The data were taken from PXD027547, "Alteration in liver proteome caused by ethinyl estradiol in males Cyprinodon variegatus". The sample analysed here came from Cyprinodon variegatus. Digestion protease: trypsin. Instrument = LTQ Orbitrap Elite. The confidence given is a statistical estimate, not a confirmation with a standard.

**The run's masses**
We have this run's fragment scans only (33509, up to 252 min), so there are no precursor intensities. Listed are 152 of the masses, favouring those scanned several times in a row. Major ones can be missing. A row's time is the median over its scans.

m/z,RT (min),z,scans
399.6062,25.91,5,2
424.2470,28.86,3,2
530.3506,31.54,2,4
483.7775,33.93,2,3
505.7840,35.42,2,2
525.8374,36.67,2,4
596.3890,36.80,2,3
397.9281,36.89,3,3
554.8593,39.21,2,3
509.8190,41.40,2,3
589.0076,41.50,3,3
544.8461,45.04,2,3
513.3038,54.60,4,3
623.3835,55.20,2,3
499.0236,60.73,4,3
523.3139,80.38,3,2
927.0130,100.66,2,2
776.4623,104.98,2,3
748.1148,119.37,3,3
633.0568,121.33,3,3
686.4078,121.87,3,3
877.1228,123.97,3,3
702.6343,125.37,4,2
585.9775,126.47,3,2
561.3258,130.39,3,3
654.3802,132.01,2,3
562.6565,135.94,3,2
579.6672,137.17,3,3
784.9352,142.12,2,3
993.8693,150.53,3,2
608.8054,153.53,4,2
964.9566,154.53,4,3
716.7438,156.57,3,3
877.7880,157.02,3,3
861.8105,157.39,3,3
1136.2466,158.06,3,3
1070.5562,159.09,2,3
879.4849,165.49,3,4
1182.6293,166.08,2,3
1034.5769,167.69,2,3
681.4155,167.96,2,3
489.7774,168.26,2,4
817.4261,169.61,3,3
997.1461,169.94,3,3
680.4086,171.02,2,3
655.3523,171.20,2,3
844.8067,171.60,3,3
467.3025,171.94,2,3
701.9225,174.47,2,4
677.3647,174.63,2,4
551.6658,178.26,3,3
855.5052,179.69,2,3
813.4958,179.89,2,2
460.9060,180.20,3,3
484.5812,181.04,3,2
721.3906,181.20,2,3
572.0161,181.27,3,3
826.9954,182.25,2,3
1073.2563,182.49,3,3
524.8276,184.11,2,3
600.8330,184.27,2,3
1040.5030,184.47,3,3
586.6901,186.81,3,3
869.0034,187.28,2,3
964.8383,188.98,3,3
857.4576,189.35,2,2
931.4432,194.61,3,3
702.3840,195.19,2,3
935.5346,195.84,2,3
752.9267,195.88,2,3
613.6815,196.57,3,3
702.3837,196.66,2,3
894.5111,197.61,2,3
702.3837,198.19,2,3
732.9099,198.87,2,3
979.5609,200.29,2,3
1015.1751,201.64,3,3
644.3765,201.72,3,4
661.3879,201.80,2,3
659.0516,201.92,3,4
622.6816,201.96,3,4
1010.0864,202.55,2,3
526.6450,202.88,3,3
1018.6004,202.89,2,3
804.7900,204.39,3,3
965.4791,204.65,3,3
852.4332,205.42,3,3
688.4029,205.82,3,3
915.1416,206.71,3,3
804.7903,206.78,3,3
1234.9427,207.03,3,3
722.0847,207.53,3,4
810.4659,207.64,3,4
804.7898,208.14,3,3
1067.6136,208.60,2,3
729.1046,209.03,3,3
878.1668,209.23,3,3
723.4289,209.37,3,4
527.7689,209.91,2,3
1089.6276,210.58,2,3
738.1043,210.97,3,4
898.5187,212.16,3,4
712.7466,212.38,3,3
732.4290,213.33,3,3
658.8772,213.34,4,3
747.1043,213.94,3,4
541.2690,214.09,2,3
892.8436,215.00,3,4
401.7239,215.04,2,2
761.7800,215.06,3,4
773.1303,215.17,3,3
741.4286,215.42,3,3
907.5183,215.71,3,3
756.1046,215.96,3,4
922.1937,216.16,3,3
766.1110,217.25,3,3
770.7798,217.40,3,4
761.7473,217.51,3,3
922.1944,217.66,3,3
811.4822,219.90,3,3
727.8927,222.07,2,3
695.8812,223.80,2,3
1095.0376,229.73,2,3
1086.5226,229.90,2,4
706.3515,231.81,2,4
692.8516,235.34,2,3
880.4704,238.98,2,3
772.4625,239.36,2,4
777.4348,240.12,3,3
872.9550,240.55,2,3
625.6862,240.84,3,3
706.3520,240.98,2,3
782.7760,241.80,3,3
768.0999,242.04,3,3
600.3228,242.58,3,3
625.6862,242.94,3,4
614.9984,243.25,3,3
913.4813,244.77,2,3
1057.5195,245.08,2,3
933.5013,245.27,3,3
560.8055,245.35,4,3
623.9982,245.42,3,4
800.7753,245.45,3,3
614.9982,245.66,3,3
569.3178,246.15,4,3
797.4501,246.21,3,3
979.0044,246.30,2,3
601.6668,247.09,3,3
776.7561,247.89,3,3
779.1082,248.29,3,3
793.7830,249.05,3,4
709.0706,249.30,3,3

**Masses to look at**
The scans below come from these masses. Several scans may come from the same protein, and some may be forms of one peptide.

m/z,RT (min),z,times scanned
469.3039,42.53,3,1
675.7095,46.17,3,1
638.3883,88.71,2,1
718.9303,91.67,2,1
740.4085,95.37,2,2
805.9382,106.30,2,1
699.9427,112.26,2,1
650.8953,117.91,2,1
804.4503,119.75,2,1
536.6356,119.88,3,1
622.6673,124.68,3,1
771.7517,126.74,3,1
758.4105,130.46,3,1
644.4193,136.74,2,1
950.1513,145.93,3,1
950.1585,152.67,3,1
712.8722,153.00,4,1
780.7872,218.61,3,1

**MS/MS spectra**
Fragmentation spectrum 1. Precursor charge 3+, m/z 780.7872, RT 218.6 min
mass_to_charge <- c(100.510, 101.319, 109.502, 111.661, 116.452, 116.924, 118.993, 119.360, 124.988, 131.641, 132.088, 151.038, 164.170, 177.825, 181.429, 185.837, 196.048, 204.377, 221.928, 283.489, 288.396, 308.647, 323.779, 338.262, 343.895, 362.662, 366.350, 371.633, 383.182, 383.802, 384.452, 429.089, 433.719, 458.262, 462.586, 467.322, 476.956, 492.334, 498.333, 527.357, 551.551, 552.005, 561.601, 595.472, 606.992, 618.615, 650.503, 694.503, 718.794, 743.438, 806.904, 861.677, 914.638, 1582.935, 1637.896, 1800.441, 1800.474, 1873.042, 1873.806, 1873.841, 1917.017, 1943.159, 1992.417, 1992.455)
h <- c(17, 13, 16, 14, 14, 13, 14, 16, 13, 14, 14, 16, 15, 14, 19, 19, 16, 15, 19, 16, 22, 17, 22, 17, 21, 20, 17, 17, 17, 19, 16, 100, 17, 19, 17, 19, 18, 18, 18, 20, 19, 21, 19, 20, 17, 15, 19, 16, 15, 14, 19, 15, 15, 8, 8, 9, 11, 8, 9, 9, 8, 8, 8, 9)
Fragment assignments: none made
Peptide call: no confident match

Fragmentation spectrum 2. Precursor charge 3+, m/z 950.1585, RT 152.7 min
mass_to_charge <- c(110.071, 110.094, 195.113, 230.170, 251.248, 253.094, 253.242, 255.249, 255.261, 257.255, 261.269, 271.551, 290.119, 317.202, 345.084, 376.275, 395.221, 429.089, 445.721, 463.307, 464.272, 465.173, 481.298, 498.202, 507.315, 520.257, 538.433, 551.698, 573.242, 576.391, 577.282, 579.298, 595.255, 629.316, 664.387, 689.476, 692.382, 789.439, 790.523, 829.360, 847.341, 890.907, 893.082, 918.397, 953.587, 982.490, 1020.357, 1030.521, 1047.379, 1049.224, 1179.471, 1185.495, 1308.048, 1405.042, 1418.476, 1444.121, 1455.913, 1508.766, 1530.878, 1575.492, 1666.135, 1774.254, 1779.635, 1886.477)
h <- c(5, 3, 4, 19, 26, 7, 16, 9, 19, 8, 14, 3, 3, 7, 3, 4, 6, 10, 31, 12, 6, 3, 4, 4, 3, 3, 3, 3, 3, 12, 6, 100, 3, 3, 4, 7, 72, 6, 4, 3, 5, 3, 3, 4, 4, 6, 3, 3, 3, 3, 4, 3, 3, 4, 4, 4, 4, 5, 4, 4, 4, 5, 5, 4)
Fragment assignments: {"376.275": "y1", "463.307": "y2", "576.391": "y3", "689.476": "y4", "790.523": "y5", "953.587": "y6", "1030.521": "y16²⁺", "317.202": "b1", "464.272": "b2", "579.298": "b3", "692.382": "b4", "789.439": "b5", "664.387": "a4", "195.113": "int(PP)", "253.094": "int(DH)", "465.173": "int(PDHD)", "498.202": "int(PMGPD)", "520.257": "int(PPPPM)", "577.282": "int(PPPPMG)", "595.255": "int(PPMGPD)", "110.071": "imm H", "230.170": "tag ion"}
Peptide call: (tmt)-SFDIPPPPMGPDHDYYTIISK(tmt)
Estimated probability: 0.99
Competing matches: none close
Protein: a variant or close relative of Phosphoglycerate mutase (A0A3Q2FZI5)

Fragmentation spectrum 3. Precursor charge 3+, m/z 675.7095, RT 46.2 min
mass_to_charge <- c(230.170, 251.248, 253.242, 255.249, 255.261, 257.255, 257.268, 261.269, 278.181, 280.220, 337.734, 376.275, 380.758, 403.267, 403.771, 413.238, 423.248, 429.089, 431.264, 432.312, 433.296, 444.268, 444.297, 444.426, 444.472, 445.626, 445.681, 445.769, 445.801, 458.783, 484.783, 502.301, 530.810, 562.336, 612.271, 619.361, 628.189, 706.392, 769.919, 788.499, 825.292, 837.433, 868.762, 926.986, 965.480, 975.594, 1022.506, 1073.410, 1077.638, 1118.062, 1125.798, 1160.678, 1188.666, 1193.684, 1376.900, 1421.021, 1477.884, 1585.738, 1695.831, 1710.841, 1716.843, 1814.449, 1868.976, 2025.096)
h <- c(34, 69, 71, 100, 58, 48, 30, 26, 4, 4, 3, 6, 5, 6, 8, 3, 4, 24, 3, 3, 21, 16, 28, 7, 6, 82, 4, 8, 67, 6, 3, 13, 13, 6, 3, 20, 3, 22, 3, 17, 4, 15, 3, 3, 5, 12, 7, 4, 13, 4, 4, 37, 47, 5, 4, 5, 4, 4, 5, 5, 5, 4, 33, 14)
Fragment assignments: {"376.275": "y1", "433.296": "y2", "562.336": "y3", "619.361": "y4", "706.392": "y5", "837.433": "y6", "965.480": "y7", "1022.506": "y8", "337.734": "b2²⁺", "788.499": "b3", "458.783": "b4²⁺", "502.301": "b5²⁺", "530.810": "b6²⁺", "1188.666": "b7", "1160.678": "a7", "2025.096": "precursor", "230.170": "tag ion"}
Peptide call: (tmt)-K(tmt)SNQSGQMSGEGK(tmt)
Estimated probability: 0.90
Competing matches: none close
Protein: Cleavage and polyadenylation specificity factor subunit 6 (A0A3Q2GKA5)

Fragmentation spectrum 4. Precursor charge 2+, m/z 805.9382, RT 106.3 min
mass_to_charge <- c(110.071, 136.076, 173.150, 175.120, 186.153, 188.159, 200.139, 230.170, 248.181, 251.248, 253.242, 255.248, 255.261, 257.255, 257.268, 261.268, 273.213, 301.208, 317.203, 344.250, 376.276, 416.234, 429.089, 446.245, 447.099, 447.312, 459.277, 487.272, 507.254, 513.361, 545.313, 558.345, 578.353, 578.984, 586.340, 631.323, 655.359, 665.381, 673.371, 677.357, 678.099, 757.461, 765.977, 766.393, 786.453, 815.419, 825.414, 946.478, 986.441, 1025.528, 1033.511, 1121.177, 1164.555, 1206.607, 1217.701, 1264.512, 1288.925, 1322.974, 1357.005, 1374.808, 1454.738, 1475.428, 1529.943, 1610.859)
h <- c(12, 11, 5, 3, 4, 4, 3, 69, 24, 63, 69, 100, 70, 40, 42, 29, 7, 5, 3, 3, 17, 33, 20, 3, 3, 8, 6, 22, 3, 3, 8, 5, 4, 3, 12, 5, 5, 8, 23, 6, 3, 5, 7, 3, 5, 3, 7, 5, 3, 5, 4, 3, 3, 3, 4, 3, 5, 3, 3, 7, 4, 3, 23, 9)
Fragment assignments: {"376.276": "y1", "447.312": "y2", "578.353": "y3", "665.381": "y4", "825.414": "y5", "1025.528": "y7", "301.208": "b1", "416.234": "b2", "487.272": "b3", "586.340": "b4", "673.371": "b5", "786.453": "b6", "946.478": "b7", "1033.511": "b8", "1164.555": "b9", "655.359": "b5-H2O", "273.213": "a1", "459.277": "a3", "558.345": "a4", "1610.859": "precursor", "230.170": "tag ion"}
Peptide call: (tmt)-ADAVSLC(cam)SMAK(tmt)
Estimated probability: 0.99
Competing matches: none close
Protein: Isobutyryl-CoA dehydrogenase, mitochondrial (A0A3Q2CB17)

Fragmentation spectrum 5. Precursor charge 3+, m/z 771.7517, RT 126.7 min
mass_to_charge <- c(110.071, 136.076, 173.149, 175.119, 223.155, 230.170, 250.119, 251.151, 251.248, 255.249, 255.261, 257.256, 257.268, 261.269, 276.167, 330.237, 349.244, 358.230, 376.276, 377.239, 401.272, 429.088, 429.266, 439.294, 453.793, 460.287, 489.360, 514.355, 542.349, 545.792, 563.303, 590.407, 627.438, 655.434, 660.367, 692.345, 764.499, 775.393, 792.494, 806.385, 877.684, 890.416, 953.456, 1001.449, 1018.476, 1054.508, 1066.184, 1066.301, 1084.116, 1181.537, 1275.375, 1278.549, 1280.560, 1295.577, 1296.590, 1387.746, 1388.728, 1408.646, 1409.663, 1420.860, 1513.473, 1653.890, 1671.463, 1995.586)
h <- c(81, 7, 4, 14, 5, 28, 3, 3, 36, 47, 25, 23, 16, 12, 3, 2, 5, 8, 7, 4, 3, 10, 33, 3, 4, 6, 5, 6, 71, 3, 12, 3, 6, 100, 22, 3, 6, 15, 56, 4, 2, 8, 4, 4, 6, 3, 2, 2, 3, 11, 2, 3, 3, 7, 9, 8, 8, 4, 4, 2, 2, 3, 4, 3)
Fragment assignments: {"175.119": "y1", "276.167": "y2", "460.287": "y4", "660.367": "y6", "775.393": "y7", "890.416": "y8", "1018.476": "y9", "1181.537": "y10", "1295.577": "y11", "358.230": "b1", "429.266": "b2", "542.349": "b3", "655.434": "b4", "792.494": "b5", "1653.890": "b12", "1001.449": "y9-NH3", "1278.549": "y11-NH3", "330.237": "a1", "401.272": "a2", "514.355": "a3", "627.438": "a4", "764.499": "a5", "223.155": "int(IH-CO)", "251.151": "int(IH)", "110.071": "imm H", "136.076": "imm Y", "230.170": "tag ion", "1296.590": "y11 13C"}
Peptide call: (tmt)-QAIIHLINYQDDAELATR
Estimated probability: 0.99
Competing matches: none close
Protein: Junction plakoglobin a (A0A3Q2EG32)
Apparently also in the isolation window: (tmt)-FADENFTLK(tmt) [z=2] - y1 376.276, y2 489.360, b3 563.303, y3 590.407, b4 692.345, b5 806.385, b6 953.456, b7 1054.508

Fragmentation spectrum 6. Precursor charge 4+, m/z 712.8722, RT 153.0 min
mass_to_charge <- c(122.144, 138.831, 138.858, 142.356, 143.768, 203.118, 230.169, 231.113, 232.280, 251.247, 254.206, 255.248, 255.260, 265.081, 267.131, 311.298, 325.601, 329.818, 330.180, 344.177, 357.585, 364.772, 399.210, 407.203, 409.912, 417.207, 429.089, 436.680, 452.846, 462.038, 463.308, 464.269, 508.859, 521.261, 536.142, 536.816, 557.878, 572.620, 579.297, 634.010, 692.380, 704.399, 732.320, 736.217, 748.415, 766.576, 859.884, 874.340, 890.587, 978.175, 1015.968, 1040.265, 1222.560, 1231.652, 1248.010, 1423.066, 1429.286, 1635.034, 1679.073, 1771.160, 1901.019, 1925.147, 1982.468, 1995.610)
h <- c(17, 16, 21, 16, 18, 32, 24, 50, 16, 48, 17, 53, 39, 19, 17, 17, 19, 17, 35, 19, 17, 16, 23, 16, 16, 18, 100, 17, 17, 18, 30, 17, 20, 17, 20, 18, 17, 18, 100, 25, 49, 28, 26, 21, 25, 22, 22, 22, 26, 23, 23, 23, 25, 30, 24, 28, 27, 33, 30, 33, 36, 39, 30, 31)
The same neutral mass as scan 2, at another charge and at about the same time. Shared peaks include that scan's b2, b3, b4 and y2.
Fragment assignments: {"463.308": "y2", "464.269": "b2", "579.297": "b3", "692.380": "b4", "230.169": "tag ion"}
Peptide call: (tmt)-SFDIPPPPMGPDHDYYTIISK(tmt)
Estimated probability: 0.60
Competing matches: none close
Protein: a variant or close relative of Phosphoglycerate mutase (A0A3Q2FZI5), if the peptide is right

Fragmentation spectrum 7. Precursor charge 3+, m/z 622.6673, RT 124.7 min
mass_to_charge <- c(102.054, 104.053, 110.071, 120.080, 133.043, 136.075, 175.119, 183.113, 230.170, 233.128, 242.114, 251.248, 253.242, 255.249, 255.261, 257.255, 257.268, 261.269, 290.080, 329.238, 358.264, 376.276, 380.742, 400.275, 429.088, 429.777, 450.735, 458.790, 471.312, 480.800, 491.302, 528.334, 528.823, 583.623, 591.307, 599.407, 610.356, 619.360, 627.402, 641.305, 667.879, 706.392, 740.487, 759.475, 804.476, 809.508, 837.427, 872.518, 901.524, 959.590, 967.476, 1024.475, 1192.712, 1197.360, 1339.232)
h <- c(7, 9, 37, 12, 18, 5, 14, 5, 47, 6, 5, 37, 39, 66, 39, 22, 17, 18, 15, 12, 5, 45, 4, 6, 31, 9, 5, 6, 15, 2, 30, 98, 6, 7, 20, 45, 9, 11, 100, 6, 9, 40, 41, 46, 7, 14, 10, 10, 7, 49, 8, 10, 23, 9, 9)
Fragment assignments: {"376.276": "y1", "491.302": "y2", "619.360": "y3", "706.392": "y4", "837.427": "y5", "329.238": "b1", "400.275": "b2", "471.312": "b3", "528.334": "b4", "627.402": "b5", "740.487": "b6", "358.264": "y1-H2O", "599.407": "a5", "102.054": "imm E", "104.053": "imm M", "133.043": "imm C(cam)", "230.170": "tag ion"}
Peptide call: (tmt)-VAAGVLC(cam)EMSQDK(tmt)
Estimated probability: 0.99
Competing matches: none close
Protein: Junction plakoglobin a (A0A3Q2EG32)

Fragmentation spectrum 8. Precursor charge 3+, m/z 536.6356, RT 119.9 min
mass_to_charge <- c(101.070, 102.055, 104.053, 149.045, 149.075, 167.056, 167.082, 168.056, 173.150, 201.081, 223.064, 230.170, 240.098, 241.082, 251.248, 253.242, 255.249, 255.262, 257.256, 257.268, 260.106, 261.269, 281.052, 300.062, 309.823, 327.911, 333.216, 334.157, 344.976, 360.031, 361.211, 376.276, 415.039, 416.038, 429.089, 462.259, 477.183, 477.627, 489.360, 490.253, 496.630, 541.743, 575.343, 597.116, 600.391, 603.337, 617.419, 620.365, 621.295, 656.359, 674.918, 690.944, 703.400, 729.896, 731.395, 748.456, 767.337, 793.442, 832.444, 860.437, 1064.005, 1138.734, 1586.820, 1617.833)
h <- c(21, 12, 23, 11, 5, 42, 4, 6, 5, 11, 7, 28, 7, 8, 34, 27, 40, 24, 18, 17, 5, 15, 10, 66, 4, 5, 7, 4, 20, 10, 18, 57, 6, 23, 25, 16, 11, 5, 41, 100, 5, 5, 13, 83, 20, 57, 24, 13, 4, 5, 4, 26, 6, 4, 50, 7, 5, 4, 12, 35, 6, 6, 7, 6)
Fragment assignments: {"376.276": "y1", "489.360": "y2", "617.419": "y3", "748.456": "y4", "361.211": "b1", "490.253": "b2", "603.337": "b3", "731.395": "b4", "860.437": "b5", "600.391": "y3-NH3", "333.216": "a1", "462.259": "a2", "575.343": "a3", "703.400": "a4", "832.444": "a5", "101.070": "imm Q", "102.055": "imm E", "104.053": "imm M", "230.170": "tag ion"}
Peptide call: (tmt)-MEIQEMQLK(tmt)
Estimated probability: 0.99
Competing matches: none close
Protein: Tropomyosin 4a (A0A3Q2C9B2)

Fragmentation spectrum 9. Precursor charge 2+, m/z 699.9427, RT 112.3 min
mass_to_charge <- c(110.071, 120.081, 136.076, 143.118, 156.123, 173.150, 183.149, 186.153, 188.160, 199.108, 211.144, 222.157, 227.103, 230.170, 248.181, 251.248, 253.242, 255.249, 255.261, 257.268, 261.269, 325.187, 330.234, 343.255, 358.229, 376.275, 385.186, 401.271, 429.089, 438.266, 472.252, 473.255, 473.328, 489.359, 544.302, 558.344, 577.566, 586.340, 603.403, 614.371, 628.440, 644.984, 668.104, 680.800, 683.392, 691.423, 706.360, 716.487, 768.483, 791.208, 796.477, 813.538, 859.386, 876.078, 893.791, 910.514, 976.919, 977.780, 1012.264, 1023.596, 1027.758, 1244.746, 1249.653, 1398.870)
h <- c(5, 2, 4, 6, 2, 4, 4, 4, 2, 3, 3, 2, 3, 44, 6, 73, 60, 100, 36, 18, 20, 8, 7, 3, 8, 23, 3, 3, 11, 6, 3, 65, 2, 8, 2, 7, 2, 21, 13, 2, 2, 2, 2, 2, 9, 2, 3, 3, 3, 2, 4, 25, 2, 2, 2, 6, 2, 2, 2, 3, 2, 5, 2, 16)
Fragment assignments: {"376.275": "y1", "489.359": "y2", "603.403": "y3", "716.487": "y4", "813.538": "y5", "358.229": "b1", "473.255": "b2", "586.340": "b3", "683.392": "b4", "796.477": "b5", "910.514": "b6", "1023.596": "b7", "330.234": "a1", "558.344": "a3", "768.483": "a5", "691.423": "precursor-NH3²⁺", "1398.870": "precursor", "325.187": "int(PIN)", "230.170": "tag ion"}
Peptide call: (tmt)-QDLPINIK(tmt)
Estimated probability: 0.99
Competing matches: none close
Protein: Cytosolic non-specific dipeptidase (A0A3Q2FMK7)

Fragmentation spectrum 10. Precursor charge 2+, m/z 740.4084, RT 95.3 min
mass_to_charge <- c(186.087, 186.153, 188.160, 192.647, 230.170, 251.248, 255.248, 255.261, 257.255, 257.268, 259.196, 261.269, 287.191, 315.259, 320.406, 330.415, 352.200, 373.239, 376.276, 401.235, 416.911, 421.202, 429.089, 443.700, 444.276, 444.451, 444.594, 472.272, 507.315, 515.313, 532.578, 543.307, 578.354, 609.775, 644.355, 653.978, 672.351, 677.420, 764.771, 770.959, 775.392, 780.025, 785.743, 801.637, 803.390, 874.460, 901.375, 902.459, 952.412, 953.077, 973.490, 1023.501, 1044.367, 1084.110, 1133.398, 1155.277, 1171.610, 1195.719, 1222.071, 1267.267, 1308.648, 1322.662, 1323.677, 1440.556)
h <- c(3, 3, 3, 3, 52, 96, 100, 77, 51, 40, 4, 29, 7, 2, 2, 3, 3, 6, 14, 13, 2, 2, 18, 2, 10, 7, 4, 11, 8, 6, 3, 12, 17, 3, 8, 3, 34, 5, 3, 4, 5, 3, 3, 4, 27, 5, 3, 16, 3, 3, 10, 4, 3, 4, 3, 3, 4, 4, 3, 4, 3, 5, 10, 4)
Fragment assignments: {"376.276": "y1", "507.315": "y2", "578.354": "y3", "677.420": "y4", "287.191": "b1", "401.235": "b2", "472.272": "b3", "543.307": "b4", "672.351": "b5", "803.390": "b6", "902.459": "b7", "973.490": "b8", "259.196": "a1", "373.239": "a2", "444.276": "a3", "515.313": "a4", "644.355": "a5", "775.392": "a6", "874.460": "a7", "230.170": "tag ion"}
Peptide call: (tmt)-GNAAEMVAMK(tmt)
Estimated probability: 0.99
Competing matches: none close
Protein: Sec1 family domain containing 1 (A0A3Q2DUM2)

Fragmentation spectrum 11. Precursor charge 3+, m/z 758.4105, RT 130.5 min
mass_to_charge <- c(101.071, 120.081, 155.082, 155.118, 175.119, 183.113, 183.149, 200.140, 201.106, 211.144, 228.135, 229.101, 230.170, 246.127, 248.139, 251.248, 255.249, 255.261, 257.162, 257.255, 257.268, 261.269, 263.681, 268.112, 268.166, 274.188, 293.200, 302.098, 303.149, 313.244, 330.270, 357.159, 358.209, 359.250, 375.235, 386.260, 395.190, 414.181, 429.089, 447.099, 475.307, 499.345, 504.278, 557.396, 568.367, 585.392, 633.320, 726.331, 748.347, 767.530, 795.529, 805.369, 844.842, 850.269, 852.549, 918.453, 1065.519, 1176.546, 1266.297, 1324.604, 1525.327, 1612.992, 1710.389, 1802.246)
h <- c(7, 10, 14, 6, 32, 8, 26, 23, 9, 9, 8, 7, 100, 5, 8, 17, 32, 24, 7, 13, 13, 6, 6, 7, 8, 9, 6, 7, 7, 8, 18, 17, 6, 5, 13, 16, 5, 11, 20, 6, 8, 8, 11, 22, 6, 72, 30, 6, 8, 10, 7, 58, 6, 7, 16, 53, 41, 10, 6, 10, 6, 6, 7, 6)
Fragment assignments: {"175.119": "y1", "274.188": "y2", "375.235": "y3", "504.278": "y4", "633.320": "y5", "748.347": "y6", "805.369": "y7", "918.453": "y8", "1065.519": "y9", "228.135": "b2", "585.392": "b3", "293.200": "b3²⁺", "795.529": "b5", "852.549": "b6", "475.307": "b7²⁺", "257.162": "y2-NH3", "358.209": "y3-NH3", "1176.546": "y10-NH3", "568.367": "b3-NH3", "200.140": "a2", "557.396": "a3", "767.530": "a5", "155.082": "int(GP)", "183.149": "int(PL-CO)", "201.106": "int(PM-CO)", "211.144": "int(PL)", "229.101": "int(PM)", "268.166": "int(PLG)", "302.098": "int(GDE)", "357.159": "int(PMQ)", "414.181": "int(GPMQ)", "101.071": "imm Q", "120.081": "imm F", "230.170": "tag ion"}
Peptide call: NLK(tmt)PLGPMQFLGDEETVR
Estimated probability: 0.99
Competing matches: none close
Protein: Phosphoglycerate mutase (A0A3Q2FZI5)

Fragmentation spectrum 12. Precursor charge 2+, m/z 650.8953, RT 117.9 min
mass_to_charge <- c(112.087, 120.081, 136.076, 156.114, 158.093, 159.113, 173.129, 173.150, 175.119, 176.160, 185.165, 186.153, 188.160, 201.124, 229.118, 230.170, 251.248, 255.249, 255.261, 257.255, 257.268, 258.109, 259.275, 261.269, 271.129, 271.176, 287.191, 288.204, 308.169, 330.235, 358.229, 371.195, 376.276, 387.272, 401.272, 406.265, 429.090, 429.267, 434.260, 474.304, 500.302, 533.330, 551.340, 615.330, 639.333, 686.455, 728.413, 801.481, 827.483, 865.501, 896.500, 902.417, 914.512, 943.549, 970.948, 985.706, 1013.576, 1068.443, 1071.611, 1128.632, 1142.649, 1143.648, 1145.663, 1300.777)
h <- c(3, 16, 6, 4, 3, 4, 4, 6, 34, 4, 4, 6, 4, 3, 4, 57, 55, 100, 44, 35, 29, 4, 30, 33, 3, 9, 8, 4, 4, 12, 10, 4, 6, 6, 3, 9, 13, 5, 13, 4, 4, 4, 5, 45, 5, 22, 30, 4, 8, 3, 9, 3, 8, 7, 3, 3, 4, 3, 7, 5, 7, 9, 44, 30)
Fragment assignments: {"175.119": "y1", "288.204": "y2", "387.272": "y3", "474.304": "y4", "287.191": "y5²⁺", "686.455": "y6", "801.481": "y7", "943.549": "y9", "358.229": "b1", "429.267": "b2", "500.302": "b3", "615.330": "b4", "728.413": "b5", "827.483": "b6", "914.512": "b7", "1013.576": "b8", "158.093": "y1-NH3", "271.176": "y2-NH3", "896.500": "b7-H2O", "330.235": "a1", "401.272": "a2", "1300.777": "precursor", "258.109": "int(AAD)", "371.195": "int(AADL)", "112.087": "imm R-NH3", "230.170": "tag ion"}
Peptide call: (tmt)-QAADLVSVLR
Estimated probability: 0.99
Competing matches: none close
Protein: RNA helicase (A0A3Q2EBS6)

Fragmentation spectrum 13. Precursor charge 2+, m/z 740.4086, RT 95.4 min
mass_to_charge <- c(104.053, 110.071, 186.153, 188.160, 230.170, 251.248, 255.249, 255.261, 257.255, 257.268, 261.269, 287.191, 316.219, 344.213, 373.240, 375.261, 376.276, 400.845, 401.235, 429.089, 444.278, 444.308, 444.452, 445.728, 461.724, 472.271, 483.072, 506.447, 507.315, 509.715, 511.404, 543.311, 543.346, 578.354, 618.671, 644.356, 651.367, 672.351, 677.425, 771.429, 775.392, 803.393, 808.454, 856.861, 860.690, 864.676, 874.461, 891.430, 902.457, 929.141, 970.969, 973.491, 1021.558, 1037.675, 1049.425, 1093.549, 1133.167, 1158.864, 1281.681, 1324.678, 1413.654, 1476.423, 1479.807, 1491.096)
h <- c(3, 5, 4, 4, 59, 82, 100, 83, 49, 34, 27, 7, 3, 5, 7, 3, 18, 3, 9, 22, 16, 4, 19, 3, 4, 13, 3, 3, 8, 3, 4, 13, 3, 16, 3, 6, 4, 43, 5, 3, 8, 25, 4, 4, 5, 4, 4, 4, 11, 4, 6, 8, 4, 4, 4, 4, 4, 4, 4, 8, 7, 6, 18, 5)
Same precursor as scan 10 and at about the same time. Shared peaks include that scan's b5, b6, b7, b8, y1, y2, y3 and y4.
Fragment assignments: {"376.276": "y1", "507.315": "y2", "578.354": "y3", "677.425": "y4", "808.454": "y5", "287.191": "b1", "401.235": "b2", "472.271": "b3", "543.311": "b4", "672.351": "b5", "803.393": "b6", "902.457": "b7", "973.491": "b8", "373.240": "a2", "444.278": "a3", "644.356": "a5", "775.392": "a6", "874.461": "a7", "1479.807": "precursor", "104.053": "imm M", "230.170": "tag ion"}
Peptide call: (tmt)-GNAAEMVAMK(tmt)
Estimated probability: 0.99
Competing matches: none close
Protein: Sec1 family domain containing 1 (A0A3Q2DUM2)

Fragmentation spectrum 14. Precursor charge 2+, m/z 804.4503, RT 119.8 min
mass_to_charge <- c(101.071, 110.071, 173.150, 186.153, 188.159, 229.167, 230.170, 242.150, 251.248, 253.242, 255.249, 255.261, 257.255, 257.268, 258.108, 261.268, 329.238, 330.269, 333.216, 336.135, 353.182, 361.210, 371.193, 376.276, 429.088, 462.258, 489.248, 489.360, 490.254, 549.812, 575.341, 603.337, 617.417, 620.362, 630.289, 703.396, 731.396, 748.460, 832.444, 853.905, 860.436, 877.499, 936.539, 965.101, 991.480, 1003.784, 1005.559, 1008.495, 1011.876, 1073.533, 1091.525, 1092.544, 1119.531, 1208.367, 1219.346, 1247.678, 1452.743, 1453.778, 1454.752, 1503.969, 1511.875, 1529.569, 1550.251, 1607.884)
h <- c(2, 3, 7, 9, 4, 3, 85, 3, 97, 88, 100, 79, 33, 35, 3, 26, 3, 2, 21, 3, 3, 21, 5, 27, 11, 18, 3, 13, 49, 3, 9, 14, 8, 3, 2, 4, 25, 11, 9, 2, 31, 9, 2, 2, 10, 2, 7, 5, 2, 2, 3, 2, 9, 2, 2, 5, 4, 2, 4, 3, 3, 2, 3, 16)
The same neutral mass as scan 8, at another charge and at about the same time. The peaks in common include that scan's b2, b3, b4, b5, y1, y2, y3 and y4.
Fragment assignments: {"376.276": "y1", "489.360": "y2", "617.417": "y3", "748.460": "y4", "877.499": "y5", "1005.559": "y6", "1247.678": "y8", "361.210": "b1", "490.254": "b2", "603.337": "b3", "731.396": "b4", "860.436": "b5", "991.480": "b6", "1119.531": "b7", "333.216": "a1", "462.258": "a2", "575.341": "a3", "703.396": "a4", "832.444": "a5", "1607.884": "precursor", "353.182": "int(EIQ-H2O)", "371.193": "int(EIQ)", "101.071": "imm Q", "230.170": "tag ion"}
Peptide call: (tmt)-MEIQEMQLK(tmt)
Estimated probability: 0.99
Competing matches: none close
Protein: Tropomyosin 4a (A0A3Q2C9B2)

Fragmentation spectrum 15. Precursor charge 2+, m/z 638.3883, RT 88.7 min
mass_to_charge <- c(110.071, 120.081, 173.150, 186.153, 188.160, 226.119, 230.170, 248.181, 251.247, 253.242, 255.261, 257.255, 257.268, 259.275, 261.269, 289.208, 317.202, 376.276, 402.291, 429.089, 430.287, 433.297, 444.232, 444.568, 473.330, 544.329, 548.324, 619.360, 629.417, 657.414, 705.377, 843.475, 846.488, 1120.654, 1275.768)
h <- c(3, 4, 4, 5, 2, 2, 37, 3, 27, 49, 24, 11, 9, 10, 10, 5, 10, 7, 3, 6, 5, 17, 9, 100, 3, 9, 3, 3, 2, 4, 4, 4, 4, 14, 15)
Fragment assignments: {"376.276": "y1", "433.297": "y2", "548.324": "y3", "619.360": "y4", "846.488": "y6", "317.202": "b1", "430.287": "b2", "544.329": "b3", "657.414": "b4", "843.475": "b6", "289.208": "a1", "402.291": "a2", "629.417": "a4", "1275.768": "precursor", "230.170": "tag ion"}
Peptide call: (tmt)-SINLADGK(tmt)
Estimated probability: 0.99
Competing matches: none close
Protein: Thrombospondin-like N-terminal domain-containing protein (A0A3Q2GLF4)

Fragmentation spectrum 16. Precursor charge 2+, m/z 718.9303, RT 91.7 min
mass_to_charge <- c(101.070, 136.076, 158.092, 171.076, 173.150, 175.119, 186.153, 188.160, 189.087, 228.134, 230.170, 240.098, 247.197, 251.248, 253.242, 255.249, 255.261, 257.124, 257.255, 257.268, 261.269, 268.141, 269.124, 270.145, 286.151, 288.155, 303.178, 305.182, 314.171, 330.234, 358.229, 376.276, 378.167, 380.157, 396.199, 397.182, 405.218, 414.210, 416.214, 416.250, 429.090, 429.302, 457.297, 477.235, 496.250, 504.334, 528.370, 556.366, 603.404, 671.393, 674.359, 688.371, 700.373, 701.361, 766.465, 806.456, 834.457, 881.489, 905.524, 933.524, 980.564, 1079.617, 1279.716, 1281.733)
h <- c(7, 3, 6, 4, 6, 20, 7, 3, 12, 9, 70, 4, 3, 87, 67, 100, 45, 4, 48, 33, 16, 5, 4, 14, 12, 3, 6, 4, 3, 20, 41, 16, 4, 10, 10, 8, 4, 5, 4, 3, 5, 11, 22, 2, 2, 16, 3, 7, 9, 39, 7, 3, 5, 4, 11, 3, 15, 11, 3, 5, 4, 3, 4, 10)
Fragment assignments: {"376.276": "y1", "504.334": "y2", "603.404": "y3", "766.465": "y4", "881.489": "y5", "980.564": "y6", "358.229": "b1", "457.297": "b2", "556.366": "b3", "671.393": "b4", "834.457": "b5", "933.524": "b6", "330.234": "a1", "429.302": "a2", "528.370": "a3", "806.456": "a5", "905.524": "a6", "314.171": "int(VVD)", "378.167": "int(VDY)", "477.235": "int(VVDY)", "101.070": "imm Q", "136.076": "imm Y", "230.170": "tag ion"}
Peptide call: (tmt)-QVVDYVQK(tmt)
Estimated probability: 0.99
Competing matches: none close
Protein: Cytosolic non-specific dipeptidase (A0A3Q2FMK7)

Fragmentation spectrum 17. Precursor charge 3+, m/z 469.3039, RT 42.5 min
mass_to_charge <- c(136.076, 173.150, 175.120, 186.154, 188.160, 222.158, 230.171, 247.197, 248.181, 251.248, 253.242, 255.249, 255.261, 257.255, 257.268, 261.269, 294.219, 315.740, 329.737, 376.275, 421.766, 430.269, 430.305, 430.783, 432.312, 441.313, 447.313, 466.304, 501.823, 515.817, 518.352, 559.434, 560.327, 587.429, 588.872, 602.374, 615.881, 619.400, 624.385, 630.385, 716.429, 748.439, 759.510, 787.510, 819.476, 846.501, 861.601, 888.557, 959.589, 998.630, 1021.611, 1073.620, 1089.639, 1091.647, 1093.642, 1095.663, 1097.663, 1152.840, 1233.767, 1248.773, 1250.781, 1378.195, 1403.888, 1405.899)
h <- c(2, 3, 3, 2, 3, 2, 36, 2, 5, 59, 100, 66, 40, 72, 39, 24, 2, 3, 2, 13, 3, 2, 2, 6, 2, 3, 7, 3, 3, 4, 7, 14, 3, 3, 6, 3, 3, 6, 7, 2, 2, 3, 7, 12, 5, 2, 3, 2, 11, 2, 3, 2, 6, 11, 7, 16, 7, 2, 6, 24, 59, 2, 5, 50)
Fragment assignments: {"376.275": "y1", "447.313": "y2", "518.352": "y3", "619.400": "y4", "748.439": "y5", "819.476": "y6", "587.429": "b1", "294.219": "b1²⁺", "329.737": "b2²⁺", "787.510": "b3", "888.557": "b4", "959.589": "b5", "515.817": "b6²⁺", "602.374": "y4-NH3", "559.434": "a1", "759.510": "a3", "1405.899": "precursor", "230.171": "tag ion"}
Peptide call: (tmt)-K(tmt)AETAAK(tmt)
Estimated probability: 0.90
Competing matches: none close
Protein: Phosphoglycerate mutase (A0A3Q2FZI5)

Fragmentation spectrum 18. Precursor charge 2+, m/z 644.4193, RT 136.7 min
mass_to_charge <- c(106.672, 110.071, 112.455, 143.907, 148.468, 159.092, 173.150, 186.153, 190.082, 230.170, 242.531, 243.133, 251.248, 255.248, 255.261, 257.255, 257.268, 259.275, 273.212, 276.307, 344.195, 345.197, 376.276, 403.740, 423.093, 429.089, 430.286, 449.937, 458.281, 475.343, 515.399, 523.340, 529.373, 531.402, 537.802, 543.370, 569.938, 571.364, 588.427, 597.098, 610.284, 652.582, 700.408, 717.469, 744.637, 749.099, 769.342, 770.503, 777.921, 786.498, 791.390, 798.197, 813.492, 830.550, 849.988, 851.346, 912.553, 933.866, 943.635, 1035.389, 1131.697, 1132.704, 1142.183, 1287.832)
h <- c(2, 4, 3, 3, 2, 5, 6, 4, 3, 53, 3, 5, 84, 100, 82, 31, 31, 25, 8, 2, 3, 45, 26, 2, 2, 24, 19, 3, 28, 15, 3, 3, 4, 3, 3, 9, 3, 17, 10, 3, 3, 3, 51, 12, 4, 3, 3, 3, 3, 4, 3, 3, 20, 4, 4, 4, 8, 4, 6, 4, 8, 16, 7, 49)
Fragment assignments: {"376.276": "y1", "475.343": "y2", "588.427": "y3", "717.469": "y4", "830.550": "y5", "943.635": "y6", "345.197": "b1", "458.281": "b2", "571.364": "b3", "700.408": "b4", "813.492": "b5", "912.553": "b6", "430.286": "a2", "543.370": "a3", "1287.832": "precursor", "230.170": "tag ion"}
Peptide call: (tmt)-DLIELVK(tmt)
Estimated probability: 0.99
Competing matches: none close
Protein: Lysosomal acid phosphatase (A0A3Q2CM22)

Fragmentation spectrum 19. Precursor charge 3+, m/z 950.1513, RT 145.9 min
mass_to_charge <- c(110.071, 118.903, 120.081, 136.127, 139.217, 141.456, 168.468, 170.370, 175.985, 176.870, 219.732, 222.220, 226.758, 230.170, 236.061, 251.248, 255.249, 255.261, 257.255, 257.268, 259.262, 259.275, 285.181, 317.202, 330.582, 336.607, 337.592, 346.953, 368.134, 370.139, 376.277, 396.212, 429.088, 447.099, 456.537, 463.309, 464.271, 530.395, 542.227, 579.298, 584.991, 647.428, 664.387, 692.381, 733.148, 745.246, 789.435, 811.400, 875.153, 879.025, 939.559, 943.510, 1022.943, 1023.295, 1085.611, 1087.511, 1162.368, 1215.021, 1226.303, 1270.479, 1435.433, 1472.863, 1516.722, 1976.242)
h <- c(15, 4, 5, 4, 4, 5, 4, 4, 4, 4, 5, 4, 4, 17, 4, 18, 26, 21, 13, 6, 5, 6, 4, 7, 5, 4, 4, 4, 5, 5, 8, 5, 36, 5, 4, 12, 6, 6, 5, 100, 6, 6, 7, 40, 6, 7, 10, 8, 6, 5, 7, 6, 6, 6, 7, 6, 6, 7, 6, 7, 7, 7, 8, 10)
Fragment assignments: {"376.277": "y1", "463.309": "y2", "647.428": "y4", "1085.611": "y7", "317.202": "b1", "464.271": "b2", "579.298": "b3", "692.381": "b4", "789.435": "b5", "664.387": "a4", "110.071": "imm H", "120.081": "imm F", "230.170": "tag ion"}
Peptide call: (tmt)-SFDIPPPPMDEGHNFYQAISK(tmt)
Estimated probability: 0.90
Competing matches: none close
Protein: Phosphoglycerate mutase (A0A3Q2FZI5)

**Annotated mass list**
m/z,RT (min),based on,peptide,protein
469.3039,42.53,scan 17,(tmt)-K(tmt)AETAAK(tmt),Phosphoglycerate mutase (A0A3Q2FZI5)
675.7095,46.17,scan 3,(tmt)-K(tmt)SNQSGQMSGEGK(tmt),Cleavage and polyadenylation specificity factor subunit 6 (A0A3Q2GKA5)
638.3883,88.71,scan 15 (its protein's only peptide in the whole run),(tmt)-SINLADGK(tmt),Thrombospondin-like N-terminal domain-containing protein (A0A3Q2GLF4) (rests on one peptide)
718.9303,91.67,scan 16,(tmt)-QVVDYVQK(tmt),Cytosolic non-specific dipeptidase (A0A3Q2FMK7)
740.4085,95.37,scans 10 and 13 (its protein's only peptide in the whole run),(tmt)-GNAAEMVAMK(tmt),Sec1 family domain containing 1 (A0A3Q2DUM2) (rests on one peptide)
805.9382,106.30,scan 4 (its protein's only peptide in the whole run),(tmt)-ADAVSLC(cam)SMAK(tmt),"Isobutyryl-CoA dehydrogenase, mitochondrial (A0A3Q2CB17) (rests on one peptide)"
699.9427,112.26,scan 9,(tmt)-QDLPINIK(tmt),Cytosolic non-specific dipeptidase (A0A3Q2FMK7)
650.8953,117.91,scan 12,(tmt)-QAADLVSVLR,RNA helicase (A0A3Q2EBS6)
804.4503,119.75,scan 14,(tmt)-MEIQEMQLK(tmt),Tropomyosin 4a (A0A3Q2C9B2)
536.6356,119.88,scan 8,(tmt)-MEIQEMQLK(tmt),Tropomyosin 4a (A0A3Q2C9B2)
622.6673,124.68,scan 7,(tmt)-VAAGVLC(cam)EMSQDK(tmt),Junction plakoglobin a (A0A3Q2EG32)
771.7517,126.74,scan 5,(tmt)-QAIIHLINYQDDAELATR,Junction plakoglobin a (A0A3Q2EG32)
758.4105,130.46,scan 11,NLK(tmt)PLGPMQFLGDEETVR,Phosphoglycerate mutase (A0A3Q2FZI5)
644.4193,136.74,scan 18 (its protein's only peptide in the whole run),(tmt)-DLIELVK(tmt),Lysosomal acid phosphatase (A0A3Q2CM22) (rests on one peptide)
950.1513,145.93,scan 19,(tmt)-SFDIPPPPMDEGHNFYQAISK(tmt),Phosphoglycerate mutase (A0A3Q2FZI5)
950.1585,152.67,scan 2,(tmt)-SFDIPPPPMGPDHDYYTIISK(tmt),a variant or close relative of Phosphoglycerate mutase (A0A3Q2FZI5)
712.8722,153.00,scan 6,(tmt)-SFDIPPPPMGPDHDYYTIISK(tmt) (uncertain),"a variant or close relative of Phosphoglycerate mutase (A0A3Q2FZI5), if the peptide is right"
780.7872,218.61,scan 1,unknown,-

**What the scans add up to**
- Scans 2, 11, 17 and 19: 4 peptides of Phosphoglycerate mutase (A0A3Q2FZI5) or of its close relatives. Scan 6 may belong here too.
- Scans 5 and 7: 2 peptides of Junction plakoglobin a (A0A3Q2EG32). These scans cover residues 114-131 and 591-603 of its 724 residues.
- Scans 9 and 16: 2 peptides of Cytosolic non-specific dipeptidase (A0A3Q2FMK7). These scans cover residues 152-159 and 356-363 of its 474 residues.